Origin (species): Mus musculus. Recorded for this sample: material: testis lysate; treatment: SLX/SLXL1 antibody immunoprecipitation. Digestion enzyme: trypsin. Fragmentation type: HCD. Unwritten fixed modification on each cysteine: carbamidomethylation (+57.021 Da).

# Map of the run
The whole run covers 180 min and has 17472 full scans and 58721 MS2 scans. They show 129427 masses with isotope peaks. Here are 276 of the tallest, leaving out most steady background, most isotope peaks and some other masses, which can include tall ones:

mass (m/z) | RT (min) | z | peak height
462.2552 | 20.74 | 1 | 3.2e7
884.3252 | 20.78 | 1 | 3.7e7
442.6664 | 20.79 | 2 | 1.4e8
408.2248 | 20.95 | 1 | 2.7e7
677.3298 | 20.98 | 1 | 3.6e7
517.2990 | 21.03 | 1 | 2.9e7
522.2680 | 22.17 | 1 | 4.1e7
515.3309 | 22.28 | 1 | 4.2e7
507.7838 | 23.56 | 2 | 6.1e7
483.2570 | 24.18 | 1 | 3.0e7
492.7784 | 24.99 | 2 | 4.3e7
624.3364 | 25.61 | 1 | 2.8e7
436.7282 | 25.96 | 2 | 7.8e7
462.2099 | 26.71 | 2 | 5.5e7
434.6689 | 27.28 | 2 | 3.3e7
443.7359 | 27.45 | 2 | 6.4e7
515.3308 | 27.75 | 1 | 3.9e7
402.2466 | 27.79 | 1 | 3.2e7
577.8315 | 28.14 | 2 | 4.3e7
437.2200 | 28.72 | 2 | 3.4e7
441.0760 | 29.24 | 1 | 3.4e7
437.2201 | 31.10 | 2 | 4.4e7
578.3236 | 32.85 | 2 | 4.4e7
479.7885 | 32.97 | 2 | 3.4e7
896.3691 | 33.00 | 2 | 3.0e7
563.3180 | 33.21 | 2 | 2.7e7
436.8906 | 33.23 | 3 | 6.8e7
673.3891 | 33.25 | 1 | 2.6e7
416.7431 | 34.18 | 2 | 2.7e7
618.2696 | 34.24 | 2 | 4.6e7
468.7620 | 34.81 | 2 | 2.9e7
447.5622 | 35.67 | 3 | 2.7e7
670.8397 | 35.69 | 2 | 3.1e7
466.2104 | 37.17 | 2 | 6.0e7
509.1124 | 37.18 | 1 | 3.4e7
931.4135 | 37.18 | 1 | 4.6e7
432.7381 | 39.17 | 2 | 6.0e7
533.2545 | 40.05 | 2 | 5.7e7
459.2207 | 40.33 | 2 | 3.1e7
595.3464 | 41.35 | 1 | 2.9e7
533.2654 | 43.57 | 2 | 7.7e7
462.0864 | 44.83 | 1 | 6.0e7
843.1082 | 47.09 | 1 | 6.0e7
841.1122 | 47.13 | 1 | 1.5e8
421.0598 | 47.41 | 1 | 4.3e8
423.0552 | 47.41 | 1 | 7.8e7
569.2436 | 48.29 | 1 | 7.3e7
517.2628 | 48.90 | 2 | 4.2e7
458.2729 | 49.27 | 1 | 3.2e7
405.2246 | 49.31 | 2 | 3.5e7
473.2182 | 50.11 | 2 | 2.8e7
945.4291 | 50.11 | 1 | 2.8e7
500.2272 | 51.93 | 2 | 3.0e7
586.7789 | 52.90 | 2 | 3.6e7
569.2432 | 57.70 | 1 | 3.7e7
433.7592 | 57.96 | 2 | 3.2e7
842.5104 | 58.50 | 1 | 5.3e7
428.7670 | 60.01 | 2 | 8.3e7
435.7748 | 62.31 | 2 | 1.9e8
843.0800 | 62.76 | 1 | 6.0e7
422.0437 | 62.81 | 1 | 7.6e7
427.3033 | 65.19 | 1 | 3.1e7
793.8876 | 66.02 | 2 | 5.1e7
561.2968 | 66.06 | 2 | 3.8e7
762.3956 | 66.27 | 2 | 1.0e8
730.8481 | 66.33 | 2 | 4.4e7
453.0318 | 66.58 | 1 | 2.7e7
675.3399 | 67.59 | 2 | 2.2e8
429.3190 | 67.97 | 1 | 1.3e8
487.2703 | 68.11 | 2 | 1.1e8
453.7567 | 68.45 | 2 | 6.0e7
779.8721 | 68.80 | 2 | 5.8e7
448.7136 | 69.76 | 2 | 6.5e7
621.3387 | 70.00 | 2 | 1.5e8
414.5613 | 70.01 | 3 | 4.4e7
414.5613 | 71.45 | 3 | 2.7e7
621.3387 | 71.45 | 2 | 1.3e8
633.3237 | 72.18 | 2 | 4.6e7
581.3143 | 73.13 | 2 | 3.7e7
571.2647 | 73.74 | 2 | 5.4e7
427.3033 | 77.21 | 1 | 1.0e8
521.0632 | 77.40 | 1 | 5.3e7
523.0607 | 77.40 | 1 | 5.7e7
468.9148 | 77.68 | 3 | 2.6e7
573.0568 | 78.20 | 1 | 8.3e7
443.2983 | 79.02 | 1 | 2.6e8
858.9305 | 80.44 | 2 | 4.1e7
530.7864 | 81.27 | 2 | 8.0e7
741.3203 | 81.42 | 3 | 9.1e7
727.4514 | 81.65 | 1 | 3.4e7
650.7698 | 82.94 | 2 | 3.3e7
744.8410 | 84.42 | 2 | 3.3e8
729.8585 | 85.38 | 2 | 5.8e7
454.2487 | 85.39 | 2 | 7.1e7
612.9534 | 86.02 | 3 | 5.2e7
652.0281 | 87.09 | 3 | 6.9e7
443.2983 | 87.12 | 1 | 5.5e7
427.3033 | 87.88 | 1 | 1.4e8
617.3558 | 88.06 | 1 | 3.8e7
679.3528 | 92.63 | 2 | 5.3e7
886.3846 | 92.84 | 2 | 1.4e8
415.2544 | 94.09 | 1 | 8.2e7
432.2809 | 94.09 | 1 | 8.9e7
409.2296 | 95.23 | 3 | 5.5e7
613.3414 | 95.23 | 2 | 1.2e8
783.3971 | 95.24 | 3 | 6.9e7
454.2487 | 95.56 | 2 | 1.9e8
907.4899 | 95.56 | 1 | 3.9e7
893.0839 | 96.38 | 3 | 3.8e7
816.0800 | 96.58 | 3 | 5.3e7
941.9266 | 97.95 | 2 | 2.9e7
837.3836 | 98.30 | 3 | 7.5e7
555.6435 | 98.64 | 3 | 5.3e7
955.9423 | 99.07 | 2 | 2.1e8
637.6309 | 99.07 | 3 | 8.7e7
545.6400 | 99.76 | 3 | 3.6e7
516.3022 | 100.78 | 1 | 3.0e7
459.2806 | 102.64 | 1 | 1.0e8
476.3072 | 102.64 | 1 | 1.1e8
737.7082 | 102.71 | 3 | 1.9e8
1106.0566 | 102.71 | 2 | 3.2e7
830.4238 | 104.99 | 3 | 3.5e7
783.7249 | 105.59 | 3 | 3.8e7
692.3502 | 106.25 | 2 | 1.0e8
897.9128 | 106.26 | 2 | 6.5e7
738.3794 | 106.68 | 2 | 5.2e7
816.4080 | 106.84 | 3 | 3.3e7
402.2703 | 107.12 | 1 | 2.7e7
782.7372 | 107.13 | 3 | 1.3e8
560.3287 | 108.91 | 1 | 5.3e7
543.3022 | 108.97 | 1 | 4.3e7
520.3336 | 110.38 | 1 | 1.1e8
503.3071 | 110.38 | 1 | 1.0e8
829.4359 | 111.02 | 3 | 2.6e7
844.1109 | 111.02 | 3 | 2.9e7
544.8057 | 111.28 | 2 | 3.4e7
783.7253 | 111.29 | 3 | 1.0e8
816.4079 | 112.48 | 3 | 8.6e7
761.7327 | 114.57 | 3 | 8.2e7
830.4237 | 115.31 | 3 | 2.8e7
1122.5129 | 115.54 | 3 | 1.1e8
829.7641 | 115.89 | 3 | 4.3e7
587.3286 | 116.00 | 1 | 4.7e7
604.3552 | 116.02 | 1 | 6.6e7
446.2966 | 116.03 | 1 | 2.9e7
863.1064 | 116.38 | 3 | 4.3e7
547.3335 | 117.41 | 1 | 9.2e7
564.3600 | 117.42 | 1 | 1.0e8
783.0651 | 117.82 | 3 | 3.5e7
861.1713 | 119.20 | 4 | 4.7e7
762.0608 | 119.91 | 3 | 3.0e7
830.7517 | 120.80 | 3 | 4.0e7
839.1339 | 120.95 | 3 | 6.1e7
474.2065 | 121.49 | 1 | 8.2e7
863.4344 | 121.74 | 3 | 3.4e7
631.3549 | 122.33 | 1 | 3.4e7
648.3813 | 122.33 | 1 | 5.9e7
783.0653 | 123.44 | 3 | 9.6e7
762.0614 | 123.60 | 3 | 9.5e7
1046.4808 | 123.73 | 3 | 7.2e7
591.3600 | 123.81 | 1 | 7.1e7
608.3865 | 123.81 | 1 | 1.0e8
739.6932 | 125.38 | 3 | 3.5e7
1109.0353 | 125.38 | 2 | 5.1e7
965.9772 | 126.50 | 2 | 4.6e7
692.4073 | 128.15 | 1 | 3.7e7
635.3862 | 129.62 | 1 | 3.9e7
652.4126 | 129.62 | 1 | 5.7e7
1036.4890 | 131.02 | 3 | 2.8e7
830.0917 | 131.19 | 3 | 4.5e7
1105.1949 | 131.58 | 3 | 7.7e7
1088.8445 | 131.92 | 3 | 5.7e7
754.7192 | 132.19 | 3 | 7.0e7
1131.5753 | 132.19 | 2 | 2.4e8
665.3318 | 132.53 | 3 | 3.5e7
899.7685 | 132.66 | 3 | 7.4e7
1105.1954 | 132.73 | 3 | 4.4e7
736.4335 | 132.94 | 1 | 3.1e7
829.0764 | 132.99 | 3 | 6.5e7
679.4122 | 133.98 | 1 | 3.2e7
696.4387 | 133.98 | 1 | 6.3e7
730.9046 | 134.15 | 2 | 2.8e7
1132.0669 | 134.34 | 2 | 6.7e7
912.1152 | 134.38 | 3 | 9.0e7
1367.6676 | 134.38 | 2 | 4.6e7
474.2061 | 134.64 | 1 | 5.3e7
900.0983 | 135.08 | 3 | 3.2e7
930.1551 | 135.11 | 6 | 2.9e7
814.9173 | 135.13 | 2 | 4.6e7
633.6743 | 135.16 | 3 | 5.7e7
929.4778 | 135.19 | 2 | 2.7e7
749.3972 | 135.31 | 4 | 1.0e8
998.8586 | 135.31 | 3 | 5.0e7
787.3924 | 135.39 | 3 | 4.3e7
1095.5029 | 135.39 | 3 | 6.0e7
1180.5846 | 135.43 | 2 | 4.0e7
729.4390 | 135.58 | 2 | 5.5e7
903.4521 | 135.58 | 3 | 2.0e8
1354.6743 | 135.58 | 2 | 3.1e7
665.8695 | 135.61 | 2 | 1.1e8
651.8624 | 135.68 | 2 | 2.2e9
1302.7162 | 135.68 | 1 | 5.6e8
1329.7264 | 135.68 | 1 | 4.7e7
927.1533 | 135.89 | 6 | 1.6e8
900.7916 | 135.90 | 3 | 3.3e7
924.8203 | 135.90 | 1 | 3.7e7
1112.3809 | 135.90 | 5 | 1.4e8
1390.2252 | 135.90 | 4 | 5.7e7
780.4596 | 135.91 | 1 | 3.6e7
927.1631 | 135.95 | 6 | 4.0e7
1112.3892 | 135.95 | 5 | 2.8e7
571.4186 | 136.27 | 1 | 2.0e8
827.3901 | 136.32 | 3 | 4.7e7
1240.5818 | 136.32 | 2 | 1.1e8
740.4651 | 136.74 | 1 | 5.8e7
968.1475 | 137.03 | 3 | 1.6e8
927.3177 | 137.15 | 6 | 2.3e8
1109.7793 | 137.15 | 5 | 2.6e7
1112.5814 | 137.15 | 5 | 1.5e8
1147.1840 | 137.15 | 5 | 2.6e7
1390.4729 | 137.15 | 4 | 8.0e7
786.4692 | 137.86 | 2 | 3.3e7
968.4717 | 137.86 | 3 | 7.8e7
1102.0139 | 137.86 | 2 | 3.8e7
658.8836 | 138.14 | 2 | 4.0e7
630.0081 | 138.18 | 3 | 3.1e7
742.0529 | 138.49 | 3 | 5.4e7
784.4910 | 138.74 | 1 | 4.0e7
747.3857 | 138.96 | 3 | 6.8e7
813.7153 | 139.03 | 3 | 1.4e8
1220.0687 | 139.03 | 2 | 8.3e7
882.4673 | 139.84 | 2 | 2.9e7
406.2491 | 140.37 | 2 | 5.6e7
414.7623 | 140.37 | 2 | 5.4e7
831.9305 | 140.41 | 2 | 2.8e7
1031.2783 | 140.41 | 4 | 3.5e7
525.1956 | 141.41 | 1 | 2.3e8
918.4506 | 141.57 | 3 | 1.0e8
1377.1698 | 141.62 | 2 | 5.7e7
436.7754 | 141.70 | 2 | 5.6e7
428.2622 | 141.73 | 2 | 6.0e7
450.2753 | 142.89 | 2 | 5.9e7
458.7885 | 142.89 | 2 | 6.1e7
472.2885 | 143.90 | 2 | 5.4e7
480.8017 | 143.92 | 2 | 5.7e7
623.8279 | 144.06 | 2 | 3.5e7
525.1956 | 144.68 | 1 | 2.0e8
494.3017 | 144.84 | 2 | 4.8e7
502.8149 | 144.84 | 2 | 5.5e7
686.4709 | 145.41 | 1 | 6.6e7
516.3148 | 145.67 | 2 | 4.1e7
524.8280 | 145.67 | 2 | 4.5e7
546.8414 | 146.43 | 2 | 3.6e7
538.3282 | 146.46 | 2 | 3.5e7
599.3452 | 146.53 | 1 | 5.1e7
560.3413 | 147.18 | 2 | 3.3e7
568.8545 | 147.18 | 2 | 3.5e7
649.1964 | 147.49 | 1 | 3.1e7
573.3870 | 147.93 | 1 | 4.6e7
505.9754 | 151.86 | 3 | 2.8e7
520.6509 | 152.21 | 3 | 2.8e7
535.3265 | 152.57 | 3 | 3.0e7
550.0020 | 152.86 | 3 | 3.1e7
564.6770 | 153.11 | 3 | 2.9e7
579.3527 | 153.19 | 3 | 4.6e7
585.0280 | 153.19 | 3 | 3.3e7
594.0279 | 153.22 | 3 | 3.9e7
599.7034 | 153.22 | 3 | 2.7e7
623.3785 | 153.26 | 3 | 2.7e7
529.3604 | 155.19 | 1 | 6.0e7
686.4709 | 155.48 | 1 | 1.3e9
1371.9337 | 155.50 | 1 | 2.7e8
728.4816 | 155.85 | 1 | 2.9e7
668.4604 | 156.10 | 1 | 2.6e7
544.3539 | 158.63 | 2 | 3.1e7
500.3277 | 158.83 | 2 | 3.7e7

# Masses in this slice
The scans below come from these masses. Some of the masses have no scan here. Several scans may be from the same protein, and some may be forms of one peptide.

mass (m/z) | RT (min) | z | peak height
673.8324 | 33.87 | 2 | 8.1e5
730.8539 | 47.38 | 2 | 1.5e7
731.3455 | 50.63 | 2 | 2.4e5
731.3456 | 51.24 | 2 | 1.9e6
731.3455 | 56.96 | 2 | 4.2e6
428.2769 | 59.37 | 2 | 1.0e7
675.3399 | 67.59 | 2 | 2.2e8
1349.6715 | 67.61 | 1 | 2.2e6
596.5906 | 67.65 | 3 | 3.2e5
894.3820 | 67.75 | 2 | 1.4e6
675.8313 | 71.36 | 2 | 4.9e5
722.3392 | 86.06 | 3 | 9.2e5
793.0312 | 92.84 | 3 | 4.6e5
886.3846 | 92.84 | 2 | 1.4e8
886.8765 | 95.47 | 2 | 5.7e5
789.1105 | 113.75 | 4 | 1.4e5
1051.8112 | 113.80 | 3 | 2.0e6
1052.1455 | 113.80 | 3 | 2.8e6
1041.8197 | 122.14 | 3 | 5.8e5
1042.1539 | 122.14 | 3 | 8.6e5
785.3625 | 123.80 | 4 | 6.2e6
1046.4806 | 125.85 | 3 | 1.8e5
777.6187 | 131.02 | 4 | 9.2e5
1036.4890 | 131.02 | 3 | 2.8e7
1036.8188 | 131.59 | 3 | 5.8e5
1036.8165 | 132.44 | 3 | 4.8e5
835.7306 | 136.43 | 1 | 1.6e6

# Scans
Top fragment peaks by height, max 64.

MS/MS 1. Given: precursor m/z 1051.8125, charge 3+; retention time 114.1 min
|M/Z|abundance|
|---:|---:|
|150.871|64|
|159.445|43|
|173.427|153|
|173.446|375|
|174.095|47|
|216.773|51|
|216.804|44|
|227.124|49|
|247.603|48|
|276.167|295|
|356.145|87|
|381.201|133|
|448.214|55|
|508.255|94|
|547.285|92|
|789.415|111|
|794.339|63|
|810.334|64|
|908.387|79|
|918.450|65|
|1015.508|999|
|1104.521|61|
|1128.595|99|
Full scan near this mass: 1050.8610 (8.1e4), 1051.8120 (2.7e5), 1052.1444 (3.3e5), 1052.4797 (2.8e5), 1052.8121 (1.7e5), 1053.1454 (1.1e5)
Putative IDs:
1) LDLM[+15.9949]EEQNPVTHDDENEIPEEIVGDTR [0.90]
From: Slx-like 1 (Slxl1, Q9D515)
What each peak is:
- y2, 276.17
- y4, 448.21
- y5, 547.29
- y7, 789.42
- y8, 918.45
- y9, 1015.51
- y9^2, 508.26
- y10, 1128.60
- internal-PEE, 356.15

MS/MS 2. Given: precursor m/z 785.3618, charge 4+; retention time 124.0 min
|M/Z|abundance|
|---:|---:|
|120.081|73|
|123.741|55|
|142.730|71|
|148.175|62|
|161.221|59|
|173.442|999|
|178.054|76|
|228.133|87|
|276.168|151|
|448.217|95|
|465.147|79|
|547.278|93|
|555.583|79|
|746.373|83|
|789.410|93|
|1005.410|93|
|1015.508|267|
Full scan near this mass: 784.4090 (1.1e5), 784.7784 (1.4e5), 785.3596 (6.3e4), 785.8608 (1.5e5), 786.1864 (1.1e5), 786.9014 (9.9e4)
Putative IDs:
1) LDLMEEQNPVTHDDENEIPEEIVGDTR selected as M+1 [0.60]
2) anything else [0.40]
From: Slx-like 1 (Slxl1, Q9D515), if the peptide is right
What each peak is:
- y2, 276.17
- y4, 448.22
- y5, 547.28
- y7, 789.41
- y9, 1015.51
- b17^2, 1005.41

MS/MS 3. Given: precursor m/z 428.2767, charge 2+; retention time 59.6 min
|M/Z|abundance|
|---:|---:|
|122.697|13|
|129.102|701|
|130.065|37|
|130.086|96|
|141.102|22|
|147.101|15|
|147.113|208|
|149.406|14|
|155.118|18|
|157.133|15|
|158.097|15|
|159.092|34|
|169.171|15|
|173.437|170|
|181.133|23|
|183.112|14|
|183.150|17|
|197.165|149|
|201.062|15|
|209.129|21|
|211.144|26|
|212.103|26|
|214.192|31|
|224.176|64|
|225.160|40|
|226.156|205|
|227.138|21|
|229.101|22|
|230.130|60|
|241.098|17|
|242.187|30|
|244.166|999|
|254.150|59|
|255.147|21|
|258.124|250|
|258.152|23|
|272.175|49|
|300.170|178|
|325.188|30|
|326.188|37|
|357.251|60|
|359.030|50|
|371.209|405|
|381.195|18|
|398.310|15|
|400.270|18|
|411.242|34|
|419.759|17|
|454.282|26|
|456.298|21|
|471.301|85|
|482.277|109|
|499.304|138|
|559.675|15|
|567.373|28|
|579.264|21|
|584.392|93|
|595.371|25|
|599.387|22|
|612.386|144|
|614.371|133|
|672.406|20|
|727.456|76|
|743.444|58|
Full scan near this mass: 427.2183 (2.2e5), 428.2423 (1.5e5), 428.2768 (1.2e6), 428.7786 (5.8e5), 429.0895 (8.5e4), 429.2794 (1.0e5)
Putative IDs:
1) KLWAIPK [0.99]
From: Slx-like 1 (Slxl1, Q9D515)
What each peak is:
- y1, 147.11
- y2, 244.17
- y3, 357.25
- y5, 614.37
- y6, 727.46
- b2, 242.19
- b4, 499.30
- b5, 612.39
- y1-H2O, 129.10
- y1-NH3, 130.09
- y2-H2O, 226.16
- y2-NH3, 227.14
- b2-H2O, 224.18
- b2-NH3, 225.16
- b3-NH3, 411.24
- b4-NH3, 482.28
- a2, 214.19
- a3, 400.27
- a5, 584.39
- internal-IP-CO, 183.15
- internal-IP, 211.14
- internal-WA-CO, 230.13
- internal-WA, 258.12
- internal-LW-CO, 272.18
- internal-LW, 300.17
- internal-LWA, 371.21
- Imm-W, 159.09

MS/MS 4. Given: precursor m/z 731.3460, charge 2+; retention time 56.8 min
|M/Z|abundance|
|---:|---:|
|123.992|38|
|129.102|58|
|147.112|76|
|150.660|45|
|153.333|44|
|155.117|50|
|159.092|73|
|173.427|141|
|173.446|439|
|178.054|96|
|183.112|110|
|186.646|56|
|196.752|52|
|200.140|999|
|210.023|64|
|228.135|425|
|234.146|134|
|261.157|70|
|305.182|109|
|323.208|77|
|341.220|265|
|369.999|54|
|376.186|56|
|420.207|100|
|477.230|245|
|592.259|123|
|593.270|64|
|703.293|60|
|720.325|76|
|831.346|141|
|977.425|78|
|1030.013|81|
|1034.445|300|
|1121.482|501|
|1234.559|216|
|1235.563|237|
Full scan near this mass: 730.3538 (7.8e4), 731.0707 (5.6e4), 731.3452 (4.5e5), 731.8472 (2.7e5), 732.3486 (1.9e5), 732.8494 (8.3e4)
Putative IDs:
1) NLLSGEQQDGN[+0.9840]ASK [0.98]
From: Slx-like 1 (Slxl1, Q9D515)
What each peak is:
- y1, 147.11
- y2, 234.15
- y3, 305.18
- y4, 420.21
- y5, 477.23
- y6, 592.26
- y7, 720.33
- y9, 977.43
- y10, 1034.45
- y11, 1121.48
- y12, 1234.56
- b2, 228.14
- b3, 341.22
- y1-H2O, 129.10
- y7-NH3, 703.29
- y8-NH3, 831.35
- b3-H2O, 323.21
- a2, 200.14
- y12+i, 1235.56

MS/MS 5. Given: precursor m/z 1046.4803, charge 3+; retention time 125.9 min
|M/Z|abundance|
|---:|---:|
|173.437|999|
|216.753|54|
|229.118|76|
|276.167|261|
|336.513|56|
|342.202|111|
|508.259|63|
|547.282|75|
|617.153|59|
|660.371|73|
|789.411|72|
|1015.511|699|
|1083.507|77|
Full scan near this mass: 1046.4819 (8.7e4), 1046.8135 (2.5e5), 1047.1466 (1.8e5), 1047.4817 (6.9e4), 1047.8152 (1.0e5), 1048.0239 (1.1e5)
Relative to scan 1, the neutral mass is about 16.00 Da lighter. The peaks in common include scan 1's y2, y5, y7, y9 and y9^2.
Putative IDs:
1) LDLMEEQNPVTHDDENEIPEEIVGDTR [0.90]
From: Slx-like 1 (Slxl1, Q9D515)
What each peak is:
- y2, 276.17
- y5, 547.28
- y6, 660.37
- y7, 789.41
- y9, 1015.51
- y9^2, 508.26
- b2, 229.12
- b3, 342.20

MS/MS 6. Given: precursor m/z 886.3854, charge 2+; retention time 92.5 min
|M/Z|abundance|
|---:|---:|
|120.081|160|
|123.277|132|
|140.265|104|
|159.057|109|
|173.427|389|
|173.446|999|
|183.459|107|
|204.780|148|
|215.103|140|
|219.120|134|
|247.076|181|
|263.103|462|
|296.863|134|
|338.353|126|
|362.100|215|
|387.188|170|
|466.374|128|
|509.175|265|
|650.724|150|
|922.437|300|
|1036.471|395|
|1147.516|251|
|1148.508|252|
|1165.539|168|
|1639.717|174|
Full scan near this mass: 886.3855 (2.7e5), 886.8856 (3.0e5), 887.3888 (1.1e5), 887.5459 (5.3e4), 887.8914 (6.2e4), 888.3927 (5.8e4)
Putative IDs:
1) FDMDVQNFNEQQEK [0.90]
From: Slx-like 1 (Slxl1, Q9D515)
What each peak is:
- y7, 922.44
- y8, 1036.47
- b2, 263.10
- b4, 509.18
- y3-NH3, 387.19
- y9-NH3, 1147.52
- internal-DMD, 362.10
- Imm-F, 120.08

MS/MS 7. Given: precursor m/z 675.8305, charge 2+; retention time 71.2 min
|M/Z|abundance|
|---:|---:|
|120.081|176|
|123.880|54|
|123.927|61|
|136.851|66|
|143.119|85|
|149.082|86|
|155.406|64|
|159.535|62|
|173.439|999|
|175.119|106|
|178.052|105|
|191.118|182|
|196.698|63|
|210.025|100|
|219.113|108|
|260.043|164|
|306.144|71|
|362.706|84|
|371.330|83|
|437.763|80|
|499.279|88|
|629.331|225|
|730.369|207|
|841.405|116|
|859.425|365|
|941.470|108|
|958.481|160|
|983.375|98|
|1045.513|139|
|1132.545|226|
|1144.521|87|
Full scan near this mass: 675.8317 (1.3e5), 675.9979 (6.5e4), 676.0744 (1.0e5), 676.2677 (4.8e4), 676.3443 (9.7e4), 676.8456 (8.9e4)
Putative IDs:
1) FASSVETPIEN[+0.9840]R [0.90]
From: Slx-like 1 (Slxl1, Q9D515)
What each peak is:
- y1, 175.12
- y5, 629.33
- y6, 730.37
- y8, 958.48
- y9, 1045.51
- y10, 1132.55
- b2, 219.11
- b3, 306.14
- y7-H2O, 841.41
- a2, 191.12
- Imm-F, 120.08

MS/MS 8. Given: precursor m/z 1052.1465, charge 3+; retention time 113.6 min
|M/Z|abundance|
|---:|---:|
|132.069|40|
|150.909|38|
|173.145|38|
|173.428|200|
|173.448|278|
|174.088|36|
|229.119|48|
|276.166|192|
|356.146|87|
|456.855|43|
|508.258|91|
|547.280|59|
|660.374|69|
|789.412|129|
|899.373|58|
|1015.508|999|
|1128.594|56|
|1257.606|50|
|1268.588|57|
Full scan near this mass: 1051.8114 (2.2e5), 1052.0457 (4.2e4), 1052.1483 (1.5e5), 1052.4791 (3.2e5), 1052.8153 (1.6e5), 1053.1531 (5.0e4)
Putative IDs:
1) LDLM[+15.9949]EEQNPVTHDDENEIPEEIVGDTR selected as M+1 [0.90]
From: Slx-like 1 (Slxl1, Q9D515)
What each peak is:
- y2, 276.17
- y5, 547.28
- y6, 660.37
- y7, 789.41
- y9, 1015.51
- y9^2, 508.26
- y10, 1128.59
- y22^2, 1268.59
- b2, 229.12
- internal-PEE, 356.15

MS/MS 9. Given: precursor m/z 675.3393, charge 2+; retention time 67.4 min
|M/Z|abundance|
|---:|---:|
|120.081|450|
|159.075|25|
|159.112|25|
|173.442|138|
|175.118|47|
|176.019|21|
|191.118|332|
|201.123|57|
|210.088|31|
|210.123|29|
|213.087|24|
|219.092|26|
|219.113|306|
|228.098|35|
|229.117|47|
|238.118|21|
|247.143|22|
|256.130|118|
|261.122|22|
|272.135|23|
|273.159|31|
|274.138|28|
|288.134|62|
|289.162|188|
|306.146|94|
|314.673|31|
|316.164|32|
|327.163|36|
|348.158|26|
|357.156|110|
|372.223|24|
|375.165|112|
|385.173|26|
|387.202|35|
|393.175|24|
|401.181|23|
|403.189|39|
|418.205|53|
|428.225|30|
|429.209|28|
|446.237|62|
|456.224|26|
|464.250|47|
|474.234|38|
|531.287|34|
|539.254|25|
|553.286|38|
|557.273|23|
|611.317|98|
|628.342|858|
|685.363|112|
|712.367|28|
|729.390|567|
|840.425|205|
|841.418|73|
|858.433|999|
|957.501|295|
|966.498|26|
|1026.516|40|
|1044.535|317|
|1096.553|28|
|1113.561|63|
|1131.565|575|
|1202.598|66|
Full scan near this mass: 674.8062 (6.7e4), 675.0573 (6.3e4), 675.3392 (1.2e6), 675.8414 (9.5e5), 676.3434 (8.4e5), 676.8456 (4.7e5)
Relative to scan 7, the neutral mass is about 0.98 Da lighter. The peaks in common include that scan's b2, b3 and y1. Shifted by that mass: scan 7's y5 to 628.34, y6 to 729.39, y8 to 957.50, y9 to 1044.54, y10 to 1131.57.
Putative IDs:
1) FASSVETPIENR [0.99]
From: Slx-like 1 (Slxl1, Q9D515)
What each peak is:
- y1, 175.12
- y2, 289.16
- y3, 418.21
- y4, 531.29
- y5, 628.34
- y6, 729.39
- y7, 858.43
- y8, 957.50
- y9, 1044.54
- y10, 1131.57
- y11, 1202.60
- b2, 219.11
- b3, 306.15
- b4, 393.18
- y2-NH3, 272.14
- y3-NH3, 401.18
- y5-NH3, 611.32
- y6-NH3, 712.37
- y7-H2O, 840.43
- y9-H2O, 1026.52
- y10-H2O, 1113.56
- b3-H2O, 288.13
- b4-H2O, 375.17
- b5-H2O, 474.23
- a2, 191.12
- internal-AS, 159.08
- internal-VE-CO, 201.12
- internal-VE, 229.12
- internal-SSV-H2O, 256.13
- internal-SSV, 274.14
- Imm-F, 120.08

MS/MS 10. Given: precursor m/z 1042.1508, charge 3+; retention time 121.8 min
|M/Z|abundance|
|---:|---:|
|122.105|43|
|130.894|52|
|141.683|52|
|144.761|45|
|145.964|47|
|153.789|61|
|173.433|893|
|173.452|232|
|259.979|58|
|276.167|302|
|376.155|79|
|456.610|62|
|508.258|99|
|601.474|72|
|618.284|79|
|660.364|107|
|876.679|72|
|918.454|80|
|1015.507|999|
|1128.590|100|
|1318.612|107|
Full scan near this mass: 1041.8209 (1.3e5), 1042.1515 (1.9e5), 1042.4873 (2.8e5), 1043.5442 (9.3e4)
Putative IDs:
1) LDLM[+15.9949]EVQNPVTHDDEN[+0.9840]EIPEEIVGDTR [0.35]
2) LDLM[+15.9949]EVQN[+0.9840]PVTHDDENEIPEEIVGDTR [0.30]
3) LDLM[+15.9949]EVQNPVTHDDENEIPEEIVGDTR selected as M+1 [0.15]
4) LDLM[+15.9949]EVQ[+0.9840]NPVTHDDENEIPEEIVGDTR [0.10]
A deamidated peptide is hard to tell from a heavier isotope of the unmodified one.
From: a variant or close relative of Slx-like 1 (Slxl1, Q9D515)
What each peak is (best match):
- y2, 276.17
- y6, 660.36
- y8, 918.45
- y9, 1015.51
- y9^2, 508.26
- y10, 1128.59
- y23^2, 1318.61
- b5, 618.28
- internal-DLM[+15.9949], 376.16

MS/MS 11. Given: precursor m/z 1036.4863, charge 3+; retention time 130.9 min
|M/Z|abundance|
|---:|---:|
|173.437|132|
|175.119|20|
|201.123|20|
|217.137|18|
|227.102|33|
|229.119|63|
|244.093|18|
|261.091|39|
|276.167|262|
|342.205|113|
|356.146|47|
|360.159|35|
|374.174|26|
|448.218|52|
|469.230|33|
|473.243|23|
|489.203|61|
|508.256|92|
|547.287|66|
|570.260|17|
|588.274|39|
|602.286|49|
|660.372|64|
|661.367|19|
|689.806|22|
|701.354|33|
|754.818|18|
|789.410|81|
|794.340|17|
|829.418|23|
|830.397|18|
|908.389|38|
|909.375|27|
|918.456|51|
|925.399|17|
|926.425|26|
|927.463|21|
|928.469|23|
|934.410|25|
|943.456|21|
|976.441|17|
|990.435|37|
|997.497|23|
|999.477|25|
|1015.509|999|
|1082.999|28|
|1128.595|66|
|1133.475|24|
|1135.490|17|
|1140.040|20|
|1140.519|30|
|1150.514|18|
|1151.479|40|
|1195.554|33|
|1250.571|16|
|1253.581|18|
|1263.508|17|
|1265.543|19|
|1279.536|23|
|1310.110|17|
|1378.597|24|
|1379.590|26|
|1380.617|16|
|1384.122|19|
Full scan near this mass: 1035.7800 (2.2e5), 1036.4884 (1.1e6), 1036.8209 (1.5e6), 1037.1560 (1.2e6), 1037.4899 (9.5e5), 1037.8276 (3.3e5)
Putative IDs:
1) LDLMEVQNPVTHDDENEIPEEIVGDTR [0.99]
From: a variant or close relative of Slx-like 1 (Slxl1, Q9D515)
What each peak is:
- y1, 175.12
- y2, 276.17
- y4, 448.22
- y5, 547.29
- y6, 660.37
- y7, 789.41
- y8, 918.46
- y9, 1015.51
- y9^2, 508.26
- y10, 1128.60
- y16^2, 934.41
- y19^2, 1083.00
- y20^2, 1140.04
- y22^2, 1253.58
- b2, 229.12
- b3, 342.21
- b4, 473.24
- b5, 602.29
- b6, 701.35
- b7, 829.42
- b8, 943.46
- b17^2, 990.44
- y3-NH3, 374.17
- y9-H2O, 997.50
- y16-H2O^2, 925.40
- y17-NH3^2, 976.44
- y21-NH3^2, 1195.55
- b8-NH3, 926.43
- a2, 201.12
- internal-PE, 227.10
- internal-EN, 244.09
- internal-ME, 261.09
- internal-PEE, 356.15
- internal-DLM, 360.16
- internal-EIPE, 469.23
- internal-DLME, 489.20

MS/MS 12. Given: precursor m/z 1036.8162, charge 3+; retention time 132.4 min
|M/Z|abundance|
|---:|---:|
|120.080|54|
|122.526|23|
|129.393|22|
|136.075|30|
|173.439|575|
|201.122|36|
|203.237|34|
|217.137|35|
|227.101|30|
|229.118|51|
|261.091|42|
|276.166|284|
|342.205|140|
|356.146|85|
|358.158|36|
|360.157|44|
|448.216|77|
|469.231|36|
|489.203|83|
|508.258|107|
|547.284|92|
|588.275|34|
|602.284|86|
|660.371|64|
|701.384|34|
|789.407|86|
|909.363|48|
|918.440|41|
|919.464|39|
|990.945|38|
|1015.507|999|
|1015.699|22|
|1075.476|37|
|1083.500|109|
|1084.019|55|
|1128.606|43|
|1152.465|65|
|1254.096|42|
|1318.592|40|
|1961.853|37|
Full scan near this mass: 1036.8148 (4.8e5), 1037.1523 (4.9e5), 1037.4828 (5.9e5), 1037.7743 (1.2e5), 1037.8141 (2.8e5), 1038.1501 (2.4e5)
Compared with scan 11, this peptide measures about 0.99 Da heavier. Shared peaks include that scan's y4, y5, y6, y7, y8, y9, y9^2 and y10. Shifted by that mass, divided by the ion's charge: that scan's b17^2 to 990.95, y19^2 to 1083.50, y22^2 to 1254.10.
Putative IDs:
1) LDLMEVQNPVTHDDEN[+0.9840]EIPEEIVGDTR [0.80]
2) anything else [0.20]
From: a variant or close relative of Slx-like 1 (Slxl1, Q9D515), if the peptide is right
What each peak is:
- y2, 276.17
- y4, 448.22
- y5, 547.28
- y6, 660.37
- y7, 789.41
- y8, 918.44
- y9, 1015.51
- y9^2, 508.26
- y10, 1128.61
- y19^2, 1083.50
- y22^2, 1254.10
- y23^2, 1318.59
- b2, 229.12
- b3, 342.21
- b5, 602.28
- b17^2, 990.95
- a2, 201.12
- internal-PE, 227.10
- internal-ME, 261.09
- internal-PEE, 356.15
- internal-DLM, 360.16
- internal-EIPE, 469.23
- internal-DLME, 489.20

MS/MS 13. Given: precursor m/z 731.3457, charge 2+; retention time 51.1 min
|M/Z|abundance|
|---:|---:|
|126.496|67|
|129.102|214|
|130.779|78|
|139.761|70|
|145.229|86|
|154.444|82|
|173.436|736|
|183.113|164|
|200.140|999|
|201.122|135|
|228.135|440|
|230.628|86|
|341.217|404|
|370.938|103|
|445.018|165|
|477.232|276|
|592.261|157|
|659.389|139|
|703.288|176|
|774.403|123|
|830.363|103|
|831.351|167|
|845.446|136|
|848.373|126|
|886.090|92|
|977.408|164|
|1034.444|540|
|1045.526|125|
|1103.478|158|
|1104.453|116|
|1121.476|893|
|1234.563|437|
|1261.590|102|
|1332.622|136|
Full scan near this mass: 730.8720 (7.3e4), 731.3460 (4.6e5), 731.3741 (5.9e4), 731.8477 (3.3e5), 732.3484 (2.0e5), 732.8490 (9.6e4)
Same precursor as scan 4, but 6 min earlier. Shared peaks include that scan's b2, b3, y5, y6, y9, y10, y11 and y12.
Putative IDs:
1) NLLSGEQQDGN[+0.9840]ASK [0.90]
From: Slx-like 1 (Slxl1, Q9D515)
What each peak is:
- y5, 477.23
- y6, 592.26
- y8, 848.37
- y9, 977.41
- y10, 1034.44
- y11, 1121.48
- y12, 1234.56
- b2, 228.14
- b3, 341.22
- y1-H2O, 129.10
- y7-NH3, 703.29
- y8-H2O, 830.36
- y8-NH3, 831.35
- y11-H2O, 1103.48
- y11-NH3, 1104.45
- a2, 200.14
- internal-LS-H2O, 183.11
- internal-LS, 201.12

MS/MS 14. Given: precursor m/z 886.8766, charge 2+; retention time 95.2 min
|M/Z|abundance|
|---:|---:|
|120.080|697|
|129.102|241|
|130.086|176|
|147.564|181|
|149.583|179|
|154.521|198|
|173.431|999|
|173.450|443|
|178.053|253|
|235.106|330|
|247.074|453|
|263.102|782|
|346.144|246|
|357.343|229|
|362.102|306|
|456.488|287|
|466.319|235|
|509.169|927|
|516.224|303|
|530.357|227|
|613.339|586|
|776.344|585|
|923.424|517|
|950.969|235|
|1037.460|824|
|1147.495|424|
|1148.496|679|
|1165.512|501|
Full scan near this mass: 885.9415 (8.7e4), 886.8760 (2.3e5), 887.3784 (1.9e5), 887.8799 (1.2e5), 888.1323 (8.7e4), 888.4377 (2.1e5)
Putative IDs:
1) FDMDVQNFN[+0.9840]EQQEK [0.45]
2) FDMDVQNFNEQQ[+0.9840]EK [0.25]
3) FDMDVQNFNEQ[+0.9840]QEK [0.10]
4) anything else [0.20]
Localization is not certain.
From: Slx-like 1 (Slxl1, Q9D515)
What each peak is (best match):
- y6, 776.34
- y7, 923.42
- y8, 1037.46
- y9, 1165.51
- b2, 263.10
- b4, 509.17
- y1-H2O, 129.10
- y1-NH3, 130.09
- y9-H2O, 1147.50
- y9-NH3, 1148.50
- a2, 235.11
- internal-DM, 247.07
- internal-MDV, 346.14
- internal-DMD, 362.10
- Imm-F, 120.08

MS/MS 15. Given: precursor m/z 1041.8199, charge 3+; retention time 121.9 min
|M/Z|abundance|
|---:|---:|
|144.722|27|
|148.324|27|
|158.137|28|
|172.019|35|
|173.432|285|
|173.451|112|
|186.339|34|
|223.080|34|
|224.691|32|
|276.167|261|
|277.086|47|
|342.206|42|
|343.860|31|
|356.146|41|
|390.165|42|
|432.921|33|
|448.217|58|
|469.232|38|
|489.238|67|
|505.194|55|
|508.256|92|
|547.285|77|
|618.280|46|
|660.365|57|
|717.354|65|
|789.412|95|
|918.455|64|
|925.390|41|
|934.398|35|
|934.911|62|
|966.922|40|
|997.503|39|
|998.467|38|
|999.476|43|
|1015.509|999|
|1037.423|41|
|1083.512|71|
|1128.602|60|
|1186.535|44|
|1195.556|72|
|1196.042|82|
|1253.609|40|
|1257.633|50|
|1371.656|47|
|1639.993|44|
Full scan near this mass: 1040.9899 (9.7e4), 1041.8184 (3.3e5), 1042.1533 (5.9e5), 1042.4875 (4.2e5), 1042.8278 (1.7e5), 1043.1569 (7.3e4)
Compared with scan 11, the neutral mass is about 16.00 Da heavier. Shared peaks include scan 11's y4, y5, y6, y7, y8, y9, y9^2 and y10. Shifted by that mass: scan 11's b4 to 489.24, b5 to 618.28, b6 to 717.35.
Putative IDs:
1) LDLM[+15.9949]EVQNPVTHDDENEIPEEIVGDTR [0.99]
From: a variant or close relative of Slx-like 1 (Slxl1, Q9D515)
What each peak is:
- y2, 276.17
- y4, 448.22
- y5, 547.29
- y6, 660.37
- y7, 789.41
- y8, 918.46
- y9, 1015.51
- y9^2, 508.26
- y10, 1128.60
- y11, 1257.63
- y12, 1371.66
- y22^2, 1253.61
- b3, 342.21
- b4, 489.24
- b5, 618.28
- b6, 717.35
- y9-H2O, 997.50
- y9-NH3, 998.47
- y21-NH3^2, 1195.56
- b16-NH3^2, 925.39
- internal-M[+15.9949]E, 277.09
- internal-PEE, 356.15
- internal-EIPE, 469.23
- internal-DLM[+15.9949]E, 505.19
- y9-NH3+i, 999.48

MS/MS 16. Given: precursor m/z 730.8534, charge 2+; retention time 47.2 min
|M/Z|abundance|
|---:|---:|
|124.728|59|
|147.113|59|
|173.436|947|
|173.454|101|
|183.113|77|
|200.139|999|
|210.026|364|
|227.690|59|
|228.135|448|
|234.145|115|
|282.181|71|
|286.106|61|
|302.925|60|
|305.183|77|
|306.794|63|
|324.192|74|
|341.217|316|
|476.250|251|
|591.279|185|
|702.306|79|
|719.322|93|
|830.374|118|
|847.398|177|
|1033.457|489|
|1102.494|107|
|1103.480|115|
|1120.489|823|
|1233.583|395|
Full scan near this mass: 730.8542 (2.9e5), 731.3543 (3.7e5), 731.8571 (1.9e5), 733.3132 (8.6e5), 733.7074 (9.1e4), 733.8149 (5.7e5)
Relative to scan 13, this peptide measures about 0.98 Da lighter. The peaks in common include scan 13's b2 and b3. Shifted by that mass: scan 13's y5 to 476.25, y6 to 591.28, y8 to 847.40, y10 to 1033.46, y11 to 1120.49.
Putative IDs:
1) NLLSGEQQDGNASK [0.99]
From: Slx-like 1 (Slxl1, Q9D515)
What each peak is:
- y1, 147.11
- y2, 234.15
- y3, 305.18
- y5, 476.25
- y6, 591.28
- y7, 719.32
- y8, 847.40
- y10, 1033.46
- y11, 1120.49
- y12, 1233.58
- b2, 228.14
- b3, 341.22
- y7-NH3, 702.31
- y8-NH3, 830.37
- y11-H2O, 1102.49
- y11-NH3, 1103.48
- b3-NH3, 324.19
- a2, 200.14

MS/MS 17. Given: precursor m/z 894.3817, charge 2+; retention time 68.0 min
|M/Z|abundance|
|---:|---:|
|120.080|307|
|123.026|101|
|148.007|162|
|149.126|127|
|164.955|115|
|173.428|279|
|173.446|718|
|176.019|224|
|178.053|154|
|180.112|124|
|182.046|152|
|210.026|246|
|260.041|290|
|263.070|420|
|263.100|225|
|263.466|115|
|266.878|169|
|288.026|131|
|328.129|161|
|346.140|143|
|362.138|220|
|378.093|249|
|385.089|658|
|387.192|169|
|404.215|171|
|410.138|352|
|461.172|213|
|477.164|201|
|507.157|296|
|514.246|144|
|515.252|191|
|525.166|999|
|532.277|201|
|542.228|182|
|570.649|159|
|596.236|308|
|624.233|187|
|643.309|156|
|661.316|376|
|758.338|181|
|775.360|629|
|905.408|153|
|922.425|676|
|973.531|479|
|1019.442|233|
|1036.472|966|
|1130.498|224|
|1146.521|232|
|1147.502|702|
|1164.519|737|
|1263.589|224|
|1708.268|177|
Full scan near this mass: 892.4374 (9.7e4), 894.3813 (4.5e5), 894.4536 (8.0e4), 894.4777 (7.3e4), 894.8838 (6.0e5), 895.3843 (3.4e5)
Against scan 6, the neutral mass is about 15.99 Da heavier. The peaks in common include that scan's b2, y7 and y8. Moved by the same mass: that scan's b4 to 525.17.
Putative IDs:
1) FDM[+15.9949]DVQNFNEQQEK [0.99]
From: Slx-like 1 (Slxl1, Q9D515)
What each peak is:
- y3, 404.22
- y4, 532.28
- y5, 661.32
- y6, 775.36
- y7, 922.43
- y8, 1036.47
- y9, 1164.52
- y10, 1263.59
- b2, 263.10
- b3, 410.14
- b4, 525.17
- b5, 624.23
- y3-NH3, 387.19
- y4-NH3, 515.25
- y5-H2O, 643.31
- y6-NH3, 758.34
- y7-NH3, 905.41
- y8-NH3, 1019.44
- y9-H2O, 1146.52
- y9-NH3, 1147.50
- b3-CH4SO, 346.14
- b4-H2O, 507.16
- a5, 596.24
- internal-DM[+15.9949], 263.07
- internal-M[+15.9949]DV, 362.14
- internal-DM[+15.9949]DV, 477.16
- Imm-F, 120.08

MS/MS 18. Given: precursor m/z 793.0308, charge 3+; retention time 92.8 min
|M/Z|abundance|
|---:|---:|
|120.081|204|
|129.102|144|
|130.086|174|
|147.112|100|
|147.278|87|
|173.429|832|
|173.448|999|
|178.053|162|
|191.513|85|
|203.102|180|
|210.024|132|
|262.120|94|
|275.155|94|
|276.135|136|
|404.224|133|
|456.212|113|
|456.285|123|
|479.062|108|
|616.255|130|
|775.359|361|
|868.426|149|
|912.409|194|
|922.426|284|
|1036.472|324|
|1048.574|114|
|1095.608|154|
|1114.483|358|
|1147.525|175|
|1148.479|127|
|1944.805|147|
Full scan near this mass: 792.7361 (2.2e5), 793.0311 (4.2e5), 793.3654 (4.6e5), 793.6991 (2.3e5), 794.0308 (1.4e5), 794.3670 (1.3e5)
Relative to scan 6, the neutral mass is about 605.31 Da heavier. The peaks in common include that scan's y7 and y8. Moved by the same mass: scan 6's b2 to 868.43 (b7 here), b4 to 1114.48 (b9 here).
Putative IDs:
1) TTFQKFDMDVQNFNEQQEK [0.90]
From: Slx-like 1 (Slxl1, Q9D515)
What each peak is:
- y1, 147.11
- y6, 775.36
- y7, 922.43
- y8, 1036.47
- b2, 203.10
- b7, 868.43
- b9, 1114.48
- y1-H2O, 129.10
- y1-NH3, 130.09
- Imm-F, 120.08

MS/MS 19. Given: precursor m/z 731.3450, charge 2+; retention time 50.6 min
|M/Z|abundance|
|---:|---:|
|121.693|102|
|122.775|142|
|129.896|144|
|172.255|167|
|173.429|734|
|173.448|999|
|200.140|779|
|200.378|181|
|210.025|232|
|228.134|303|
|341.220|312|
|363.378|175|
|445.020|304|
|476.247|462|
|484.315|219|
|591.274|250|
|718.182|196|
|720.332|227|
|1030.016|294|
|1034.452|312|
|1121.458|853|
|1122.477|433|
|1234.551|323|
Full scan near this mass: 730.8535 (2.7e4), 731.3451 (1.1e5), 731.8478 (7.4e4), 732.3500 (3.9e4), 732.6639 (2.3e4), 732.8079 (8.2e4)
Putative IDs:
1) NLLSGEQQ[+0.9840]DGNASK [0.45]
2) NLLSGEQ[+0.9840]QDGNASK [0.40]
3) anything else [0.15]
Localization is not certain.
From: Slx-like 1 (Slxl1, Q9D515)
What each peak is (best match):
- y5, 476.25
- y6, 591.27
- y10, 1034.45
- y11, 1121.46
- y12, 1234.55
- b2, 228.13
- b3, 341.22
- a2, 200.14

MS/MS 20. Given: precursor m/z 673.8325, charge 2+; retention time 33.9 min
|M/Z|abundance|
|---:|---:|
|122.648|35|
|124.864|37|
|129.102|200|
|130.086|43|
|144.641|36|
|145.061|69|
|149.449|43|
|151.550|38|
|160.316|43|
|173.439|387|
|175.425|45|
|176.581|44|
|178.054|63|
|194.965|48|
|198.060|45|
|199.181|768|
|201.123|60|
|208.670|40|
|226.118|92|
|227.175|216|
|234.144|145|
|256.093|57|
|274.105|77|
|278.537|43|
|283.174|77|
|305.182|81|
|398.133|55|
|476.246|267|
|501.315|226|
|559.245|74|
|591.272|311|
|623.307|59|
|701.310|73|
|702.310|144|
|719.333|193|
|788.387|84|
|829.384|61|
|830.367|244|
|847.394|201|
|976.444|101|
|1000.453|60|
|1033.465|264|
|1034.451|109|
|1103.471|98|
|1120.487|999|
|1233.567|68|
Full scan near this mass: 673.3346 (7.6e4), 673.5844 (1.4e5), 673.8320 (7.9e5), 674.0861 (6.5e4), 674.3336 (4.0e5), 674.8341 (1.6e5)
Relative to scan 16, the neutral mass is about 114.04 Da lighter. The peaks in common include scan 16's y3, y5, y6, y7, y8, y10, y11 and y12. Shifted by that mass: scan 16's b3 to 227.18 (b2 here).
Putative IDs:
1) LLSGEQQDGNASK [0.99]
From: Slx-like 1 (Slxl1, Q9D515)
What each peak is:
- y2, 234.14
- y3, 305.18
- y5, 476.25
- y6, 591.27
- y7, 719.33
- y8, 847.39
- y9, 976.44
- y10, 1033.47
- y11, 1120.49
- y12, 1233.57
- b2, 227.18
- y1-H2O, 129.10
- y1-NH3, 130.09
- y7-H2O, 701.31
- y7-NH3, 702.31
- y8-H2O, 829.38
- y8-NH3, 830.37
- y11-NH3, 1103.47
- a2, 199.18
- internal-SG, 145.06
- internal-LS, 201.12
- internal-SGE-H2O, 256.09
- internal-SGE, 274.11

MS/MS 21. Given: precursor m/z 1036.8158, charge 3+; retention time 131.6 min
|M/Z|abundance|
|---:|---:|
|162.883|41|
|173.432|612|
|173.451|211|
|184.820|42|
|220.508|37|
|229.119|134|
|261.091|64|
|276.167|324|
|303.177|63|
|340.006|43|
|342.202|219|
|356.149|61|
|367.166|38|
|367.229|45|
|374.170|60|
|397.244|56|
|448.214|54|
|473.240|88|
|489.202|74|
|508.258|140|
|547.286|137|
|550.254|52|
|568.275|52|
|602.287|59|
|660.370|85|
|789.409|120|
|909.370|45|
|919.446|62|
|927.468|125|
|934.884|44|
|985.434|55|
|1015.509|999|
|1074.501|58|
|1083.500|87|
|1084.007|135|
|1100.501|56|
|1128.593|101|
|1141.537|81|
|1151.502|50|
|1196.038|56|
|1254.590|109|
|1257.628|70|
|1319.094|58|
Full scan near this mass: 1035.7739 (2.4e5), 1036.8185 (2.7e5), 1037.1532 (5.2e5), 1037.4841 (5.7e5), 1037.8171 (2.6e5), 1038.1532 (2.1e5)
Compared with scan 11, this peptide measures about 0.99 Da heavier. Recurring here: scan 11's y2, y4, y5, y6, y7, y9, y9^2 and y10. Shifted by that mass, divided by the ion's charge: that scan's y19^2 to 1083.50.
Putative IDs:
1) LDLMEVQNPVTHDDEN[+0.9840]EIPEEIVGDTR [0.90]
From: a variant or close relative of Slx-like 1 (Slxl1, Q9D515)
What each peak is:
- y2, 276.17
- y4, 448.21
- y5, 547.29
- y6, 660.37
- y7, 789.41
- y9, 1015.51
- y9^2, 508.26
- y10, 1128.59
- y11, 1257.63
- y17^2, 985.43
- y19^2, 1083.50
- b2, 229.12
- b3, 342.20
- b4, 473.24
- b5, 602.29
- y3-NH3, 374.17
- y19-H2O^2, 1074.50
- y21-NH3^2, 1196.04
- b20-H2O^2, 1151.50
- internal-ME, 261.09
- internal-PEE, 356.15
- internal-DLME, 489.20
- y19^2+i, 1084.01

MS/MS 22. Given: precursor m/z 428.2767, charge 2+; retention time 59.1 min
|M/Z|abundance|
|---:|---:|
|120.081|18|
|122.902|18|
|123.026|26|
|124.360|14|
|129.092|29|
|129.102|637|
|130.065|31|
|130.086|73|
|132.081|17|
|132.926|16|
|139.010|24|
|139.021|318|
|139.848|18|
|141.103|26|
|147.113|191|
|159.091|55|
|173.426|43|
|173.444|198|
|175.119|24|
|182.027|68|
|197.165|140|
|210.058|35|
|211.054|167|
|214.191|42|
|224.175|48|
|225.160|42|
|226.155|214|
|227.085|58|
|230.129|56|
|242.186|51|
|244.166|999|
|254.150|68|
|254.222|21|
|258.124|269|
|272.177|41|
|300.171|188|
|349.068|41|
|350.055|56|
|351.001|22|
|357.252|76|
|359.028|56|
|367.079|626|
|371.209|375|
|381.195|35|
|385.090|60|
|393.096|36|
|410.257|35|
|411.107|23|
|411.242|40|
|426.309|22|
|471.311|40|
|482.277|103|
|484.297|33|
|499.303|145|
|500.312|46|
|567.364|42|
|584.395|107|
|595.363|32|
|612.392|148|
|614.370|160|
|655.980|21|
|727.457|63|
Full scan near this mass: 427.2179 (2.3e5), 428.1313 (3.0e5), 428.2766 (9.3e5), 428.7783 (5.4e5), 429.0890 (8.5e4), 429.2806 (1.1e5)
Same precursor as scan 3. Recurring here: scan 3's b2, b4, b5, y1, y2, y3, y5 and y6.
Putative IDs:
1) KLWAIPK [0.99]
From: Slx-like 1 (Slxl1, Q9D515)
What each peak is:
- y1, 147.11
- y2, 244.17
- y3, 357.25
- y5, 614.37
- y6, 727.46
- b2, 242.19
- b4, 499.30
- b5, 612.39
- y1-H2O, 129.10
- y1-NH3, 130.09
- y2-H2O, 226.16
- b2-H2O, 224.18
- b2-NH3, 225.16
- b3-H2O, 410.26
- b3-NH3, 411.24
- b4-NH3, 482.28
- b5-NH3, 595.36
- a2, 214.19
- a4, 471.31
- a5, 584.40
- internal-LWA, 371.21
- internal-LWAI, 484.30
- Imm-W, 159.09

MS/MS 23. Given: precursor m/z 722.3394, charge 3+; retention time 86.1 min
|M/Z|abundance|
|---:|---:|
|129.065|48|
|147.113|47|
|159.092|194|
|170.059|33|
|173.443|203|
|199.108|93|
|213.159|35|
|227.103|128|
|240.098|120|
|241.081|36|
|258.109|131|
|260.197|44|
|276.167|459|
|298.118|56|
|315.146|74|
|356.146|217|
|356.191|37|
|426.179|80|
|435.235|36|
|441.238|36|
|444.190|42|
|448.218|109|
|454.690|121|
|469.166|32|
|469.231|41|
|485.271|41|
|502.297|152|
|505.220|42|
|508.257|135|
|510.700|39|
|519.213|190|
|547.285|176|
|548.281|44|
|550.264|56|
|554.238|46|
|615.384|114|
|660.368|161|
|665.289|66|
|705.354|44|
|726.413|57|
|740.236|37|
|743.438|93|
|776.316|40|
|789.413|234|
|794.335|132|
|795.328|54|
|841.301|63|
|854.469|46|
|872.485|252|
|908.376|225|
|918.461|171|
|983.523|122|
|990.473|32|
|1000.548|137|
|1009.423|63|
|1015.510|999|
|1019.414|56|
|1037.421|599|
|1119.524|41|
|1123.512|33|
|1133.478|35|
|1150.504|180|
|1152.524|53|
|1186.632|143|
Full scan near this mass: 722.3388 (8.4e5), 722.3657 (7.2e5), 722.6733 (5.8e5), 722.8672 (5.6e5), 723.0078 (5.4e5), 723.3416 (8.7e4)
Compared with scan 11, the neutral mass is about 942.44 Da lighter. Shared peaks include scan 11's y2, y4, y5, y6, y7, y8, y9 and y9^2. Moved by the same mass, divided by the ion's charge: that scan's b17^2 to 519.21 (b9^2 here).
Putative IDs:
1) PVTHDDENEIPEEIVGDTR [0.99]
From: Slx-like 1 (Slxl1, Q9D515)
What each peak is:
- y2, 276.17
- y4, 448.22
- y5, 547.29
- y6, 660.37
- y7, 789.41
- y8, 918.46
- y9, 1015.51
- y9^2, 508.26
- b4, 435.24
- b5, 550.26
- b6, 665.29
- b7, 794.34
- b8, 908.38
- b8^2, 454.69
- b9, 1037.42
- b9^2, 519.21
- b10, 1150.50
- b7-H2O, 776.32
- b9-H2O, 1019.41
- b9-NH3^2, 510.70
- b10-NH3, 1133.48
- a9, 1009.42
- internal-PE-CO, 199.11
- internal-IV, 213.16
- internal-PE, 227.10
- internal-PEE, 356.15
- internal-THDD, 469.17
- internal-EIPE, 469.23

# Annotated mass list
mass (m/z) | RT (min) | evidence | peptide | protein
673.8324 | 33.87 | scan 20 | LLSGEQQDGNASK | Slxl1
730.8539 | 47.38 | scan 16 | NLLSGEQQDGNASK | Slxl1
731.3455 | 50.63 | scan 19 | NLLSGEQQ[+0.9840]DGNASK (site uncertain) | Slxl1
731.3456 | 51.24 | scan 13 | NLLSGEQQDGN[+0.9840]ASK | Slxl1
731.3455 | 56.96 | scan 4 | NLLSGEQQDGN[+0.9840]ASK | Slxl1
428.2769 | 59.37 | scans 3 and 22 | KLWAIPK | Slxl1
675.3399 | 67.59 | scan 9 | FASSVETPIENR | Slxl1
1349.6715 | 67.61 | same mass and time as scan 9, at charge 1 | FASSVETPIENR | Slxl1
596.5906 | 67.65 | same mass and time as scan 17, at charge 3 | FDM[+15.9949]DVQNFNEQQEK | Slxl1
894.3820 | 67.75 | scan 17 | FDM[+15.9949]DVQNFNEQQEK | Slxl1
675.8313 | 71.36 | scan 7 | FASSVETPIEN[+0.9840]R | Slxl1
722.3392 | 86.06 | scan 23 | PVTHDDENEIPEEIVGDTR | Slxl1
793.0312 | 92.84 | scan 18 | TTFQKFDMDVQNFNEQQEK | Slxl1
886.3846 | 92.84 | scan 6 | FDMDVQNFNEQQEK | Slxl1
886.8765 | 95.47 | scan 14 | FDMDVQNFN[+0.9840]EQQEK (site uncertain) | Slxl1
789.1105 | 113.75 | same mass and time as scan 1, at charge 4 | LDLM[+15.9949]EEQNPVTHDDENEIPEEIVGDTR | Slxl1
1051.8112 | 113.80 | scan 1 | LDLM[+15.9949]EEQNPVTHDDENEIPEEIVGDTR | Slxl1
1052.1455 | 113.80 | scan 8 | LDLM[+15.9949]EEQNPVTHDDENEIPEEIVGDTR selected as M+1 | Slxl1
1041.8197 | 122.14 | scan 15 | LDLM[+15.9949]EVQNPVTHDDENEIPEEIVGDTR | a variant or close relative of Slxl1
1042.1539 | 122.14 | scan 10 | LDLM[+15.9949]EVQNPVTHDDEN[+0.9840]EIPEEIVGDTR (uncertain) | a variant or close relative of Slxl1
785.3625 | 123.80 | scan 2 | LDLMEEQNPVTHDDENEIPEEIVGDTR selected as M+1 (uncertain) | Slxl1, if the peptide is right
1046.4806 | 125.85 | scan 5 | LDLMEEQNPVTHDDENEIPEEIVGDTR | Slxl1
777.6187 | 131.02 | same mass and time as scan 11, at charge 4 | LDLMEVQNPVTHDDENEIPEEIVGDTR | a variant or close relative of Slxl1
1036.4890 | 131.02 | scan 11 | LDLMEVQNPVTHDDENEIPEEIVGDTR | a variant or close relative of Slxl1
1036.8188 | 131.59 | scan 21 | LDLMEVQNPVTHDDEN[+0.9840]EIPEEIVGDTR | a variant or close relative of Slxl1
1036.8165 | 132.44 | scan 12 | LDLMEVQNPVTHDDEN[+0.9840]EIPEEIVGDTR (uncertain) | a variant or close relative of Slxl1, if the peptide is right
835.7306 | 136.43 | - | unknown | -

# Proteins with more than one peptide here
- Scans 1, 3, 4, 5, 6, 7, 8, 9, 10, 11, 13, 14, 15, 16, 17, 18, 19, 20, 21, 22 and 23: 9 peptides of Slx-like 1 (Slxl1, Q9D515) or of its close relatives. Scans 2 and 12 may belong here too.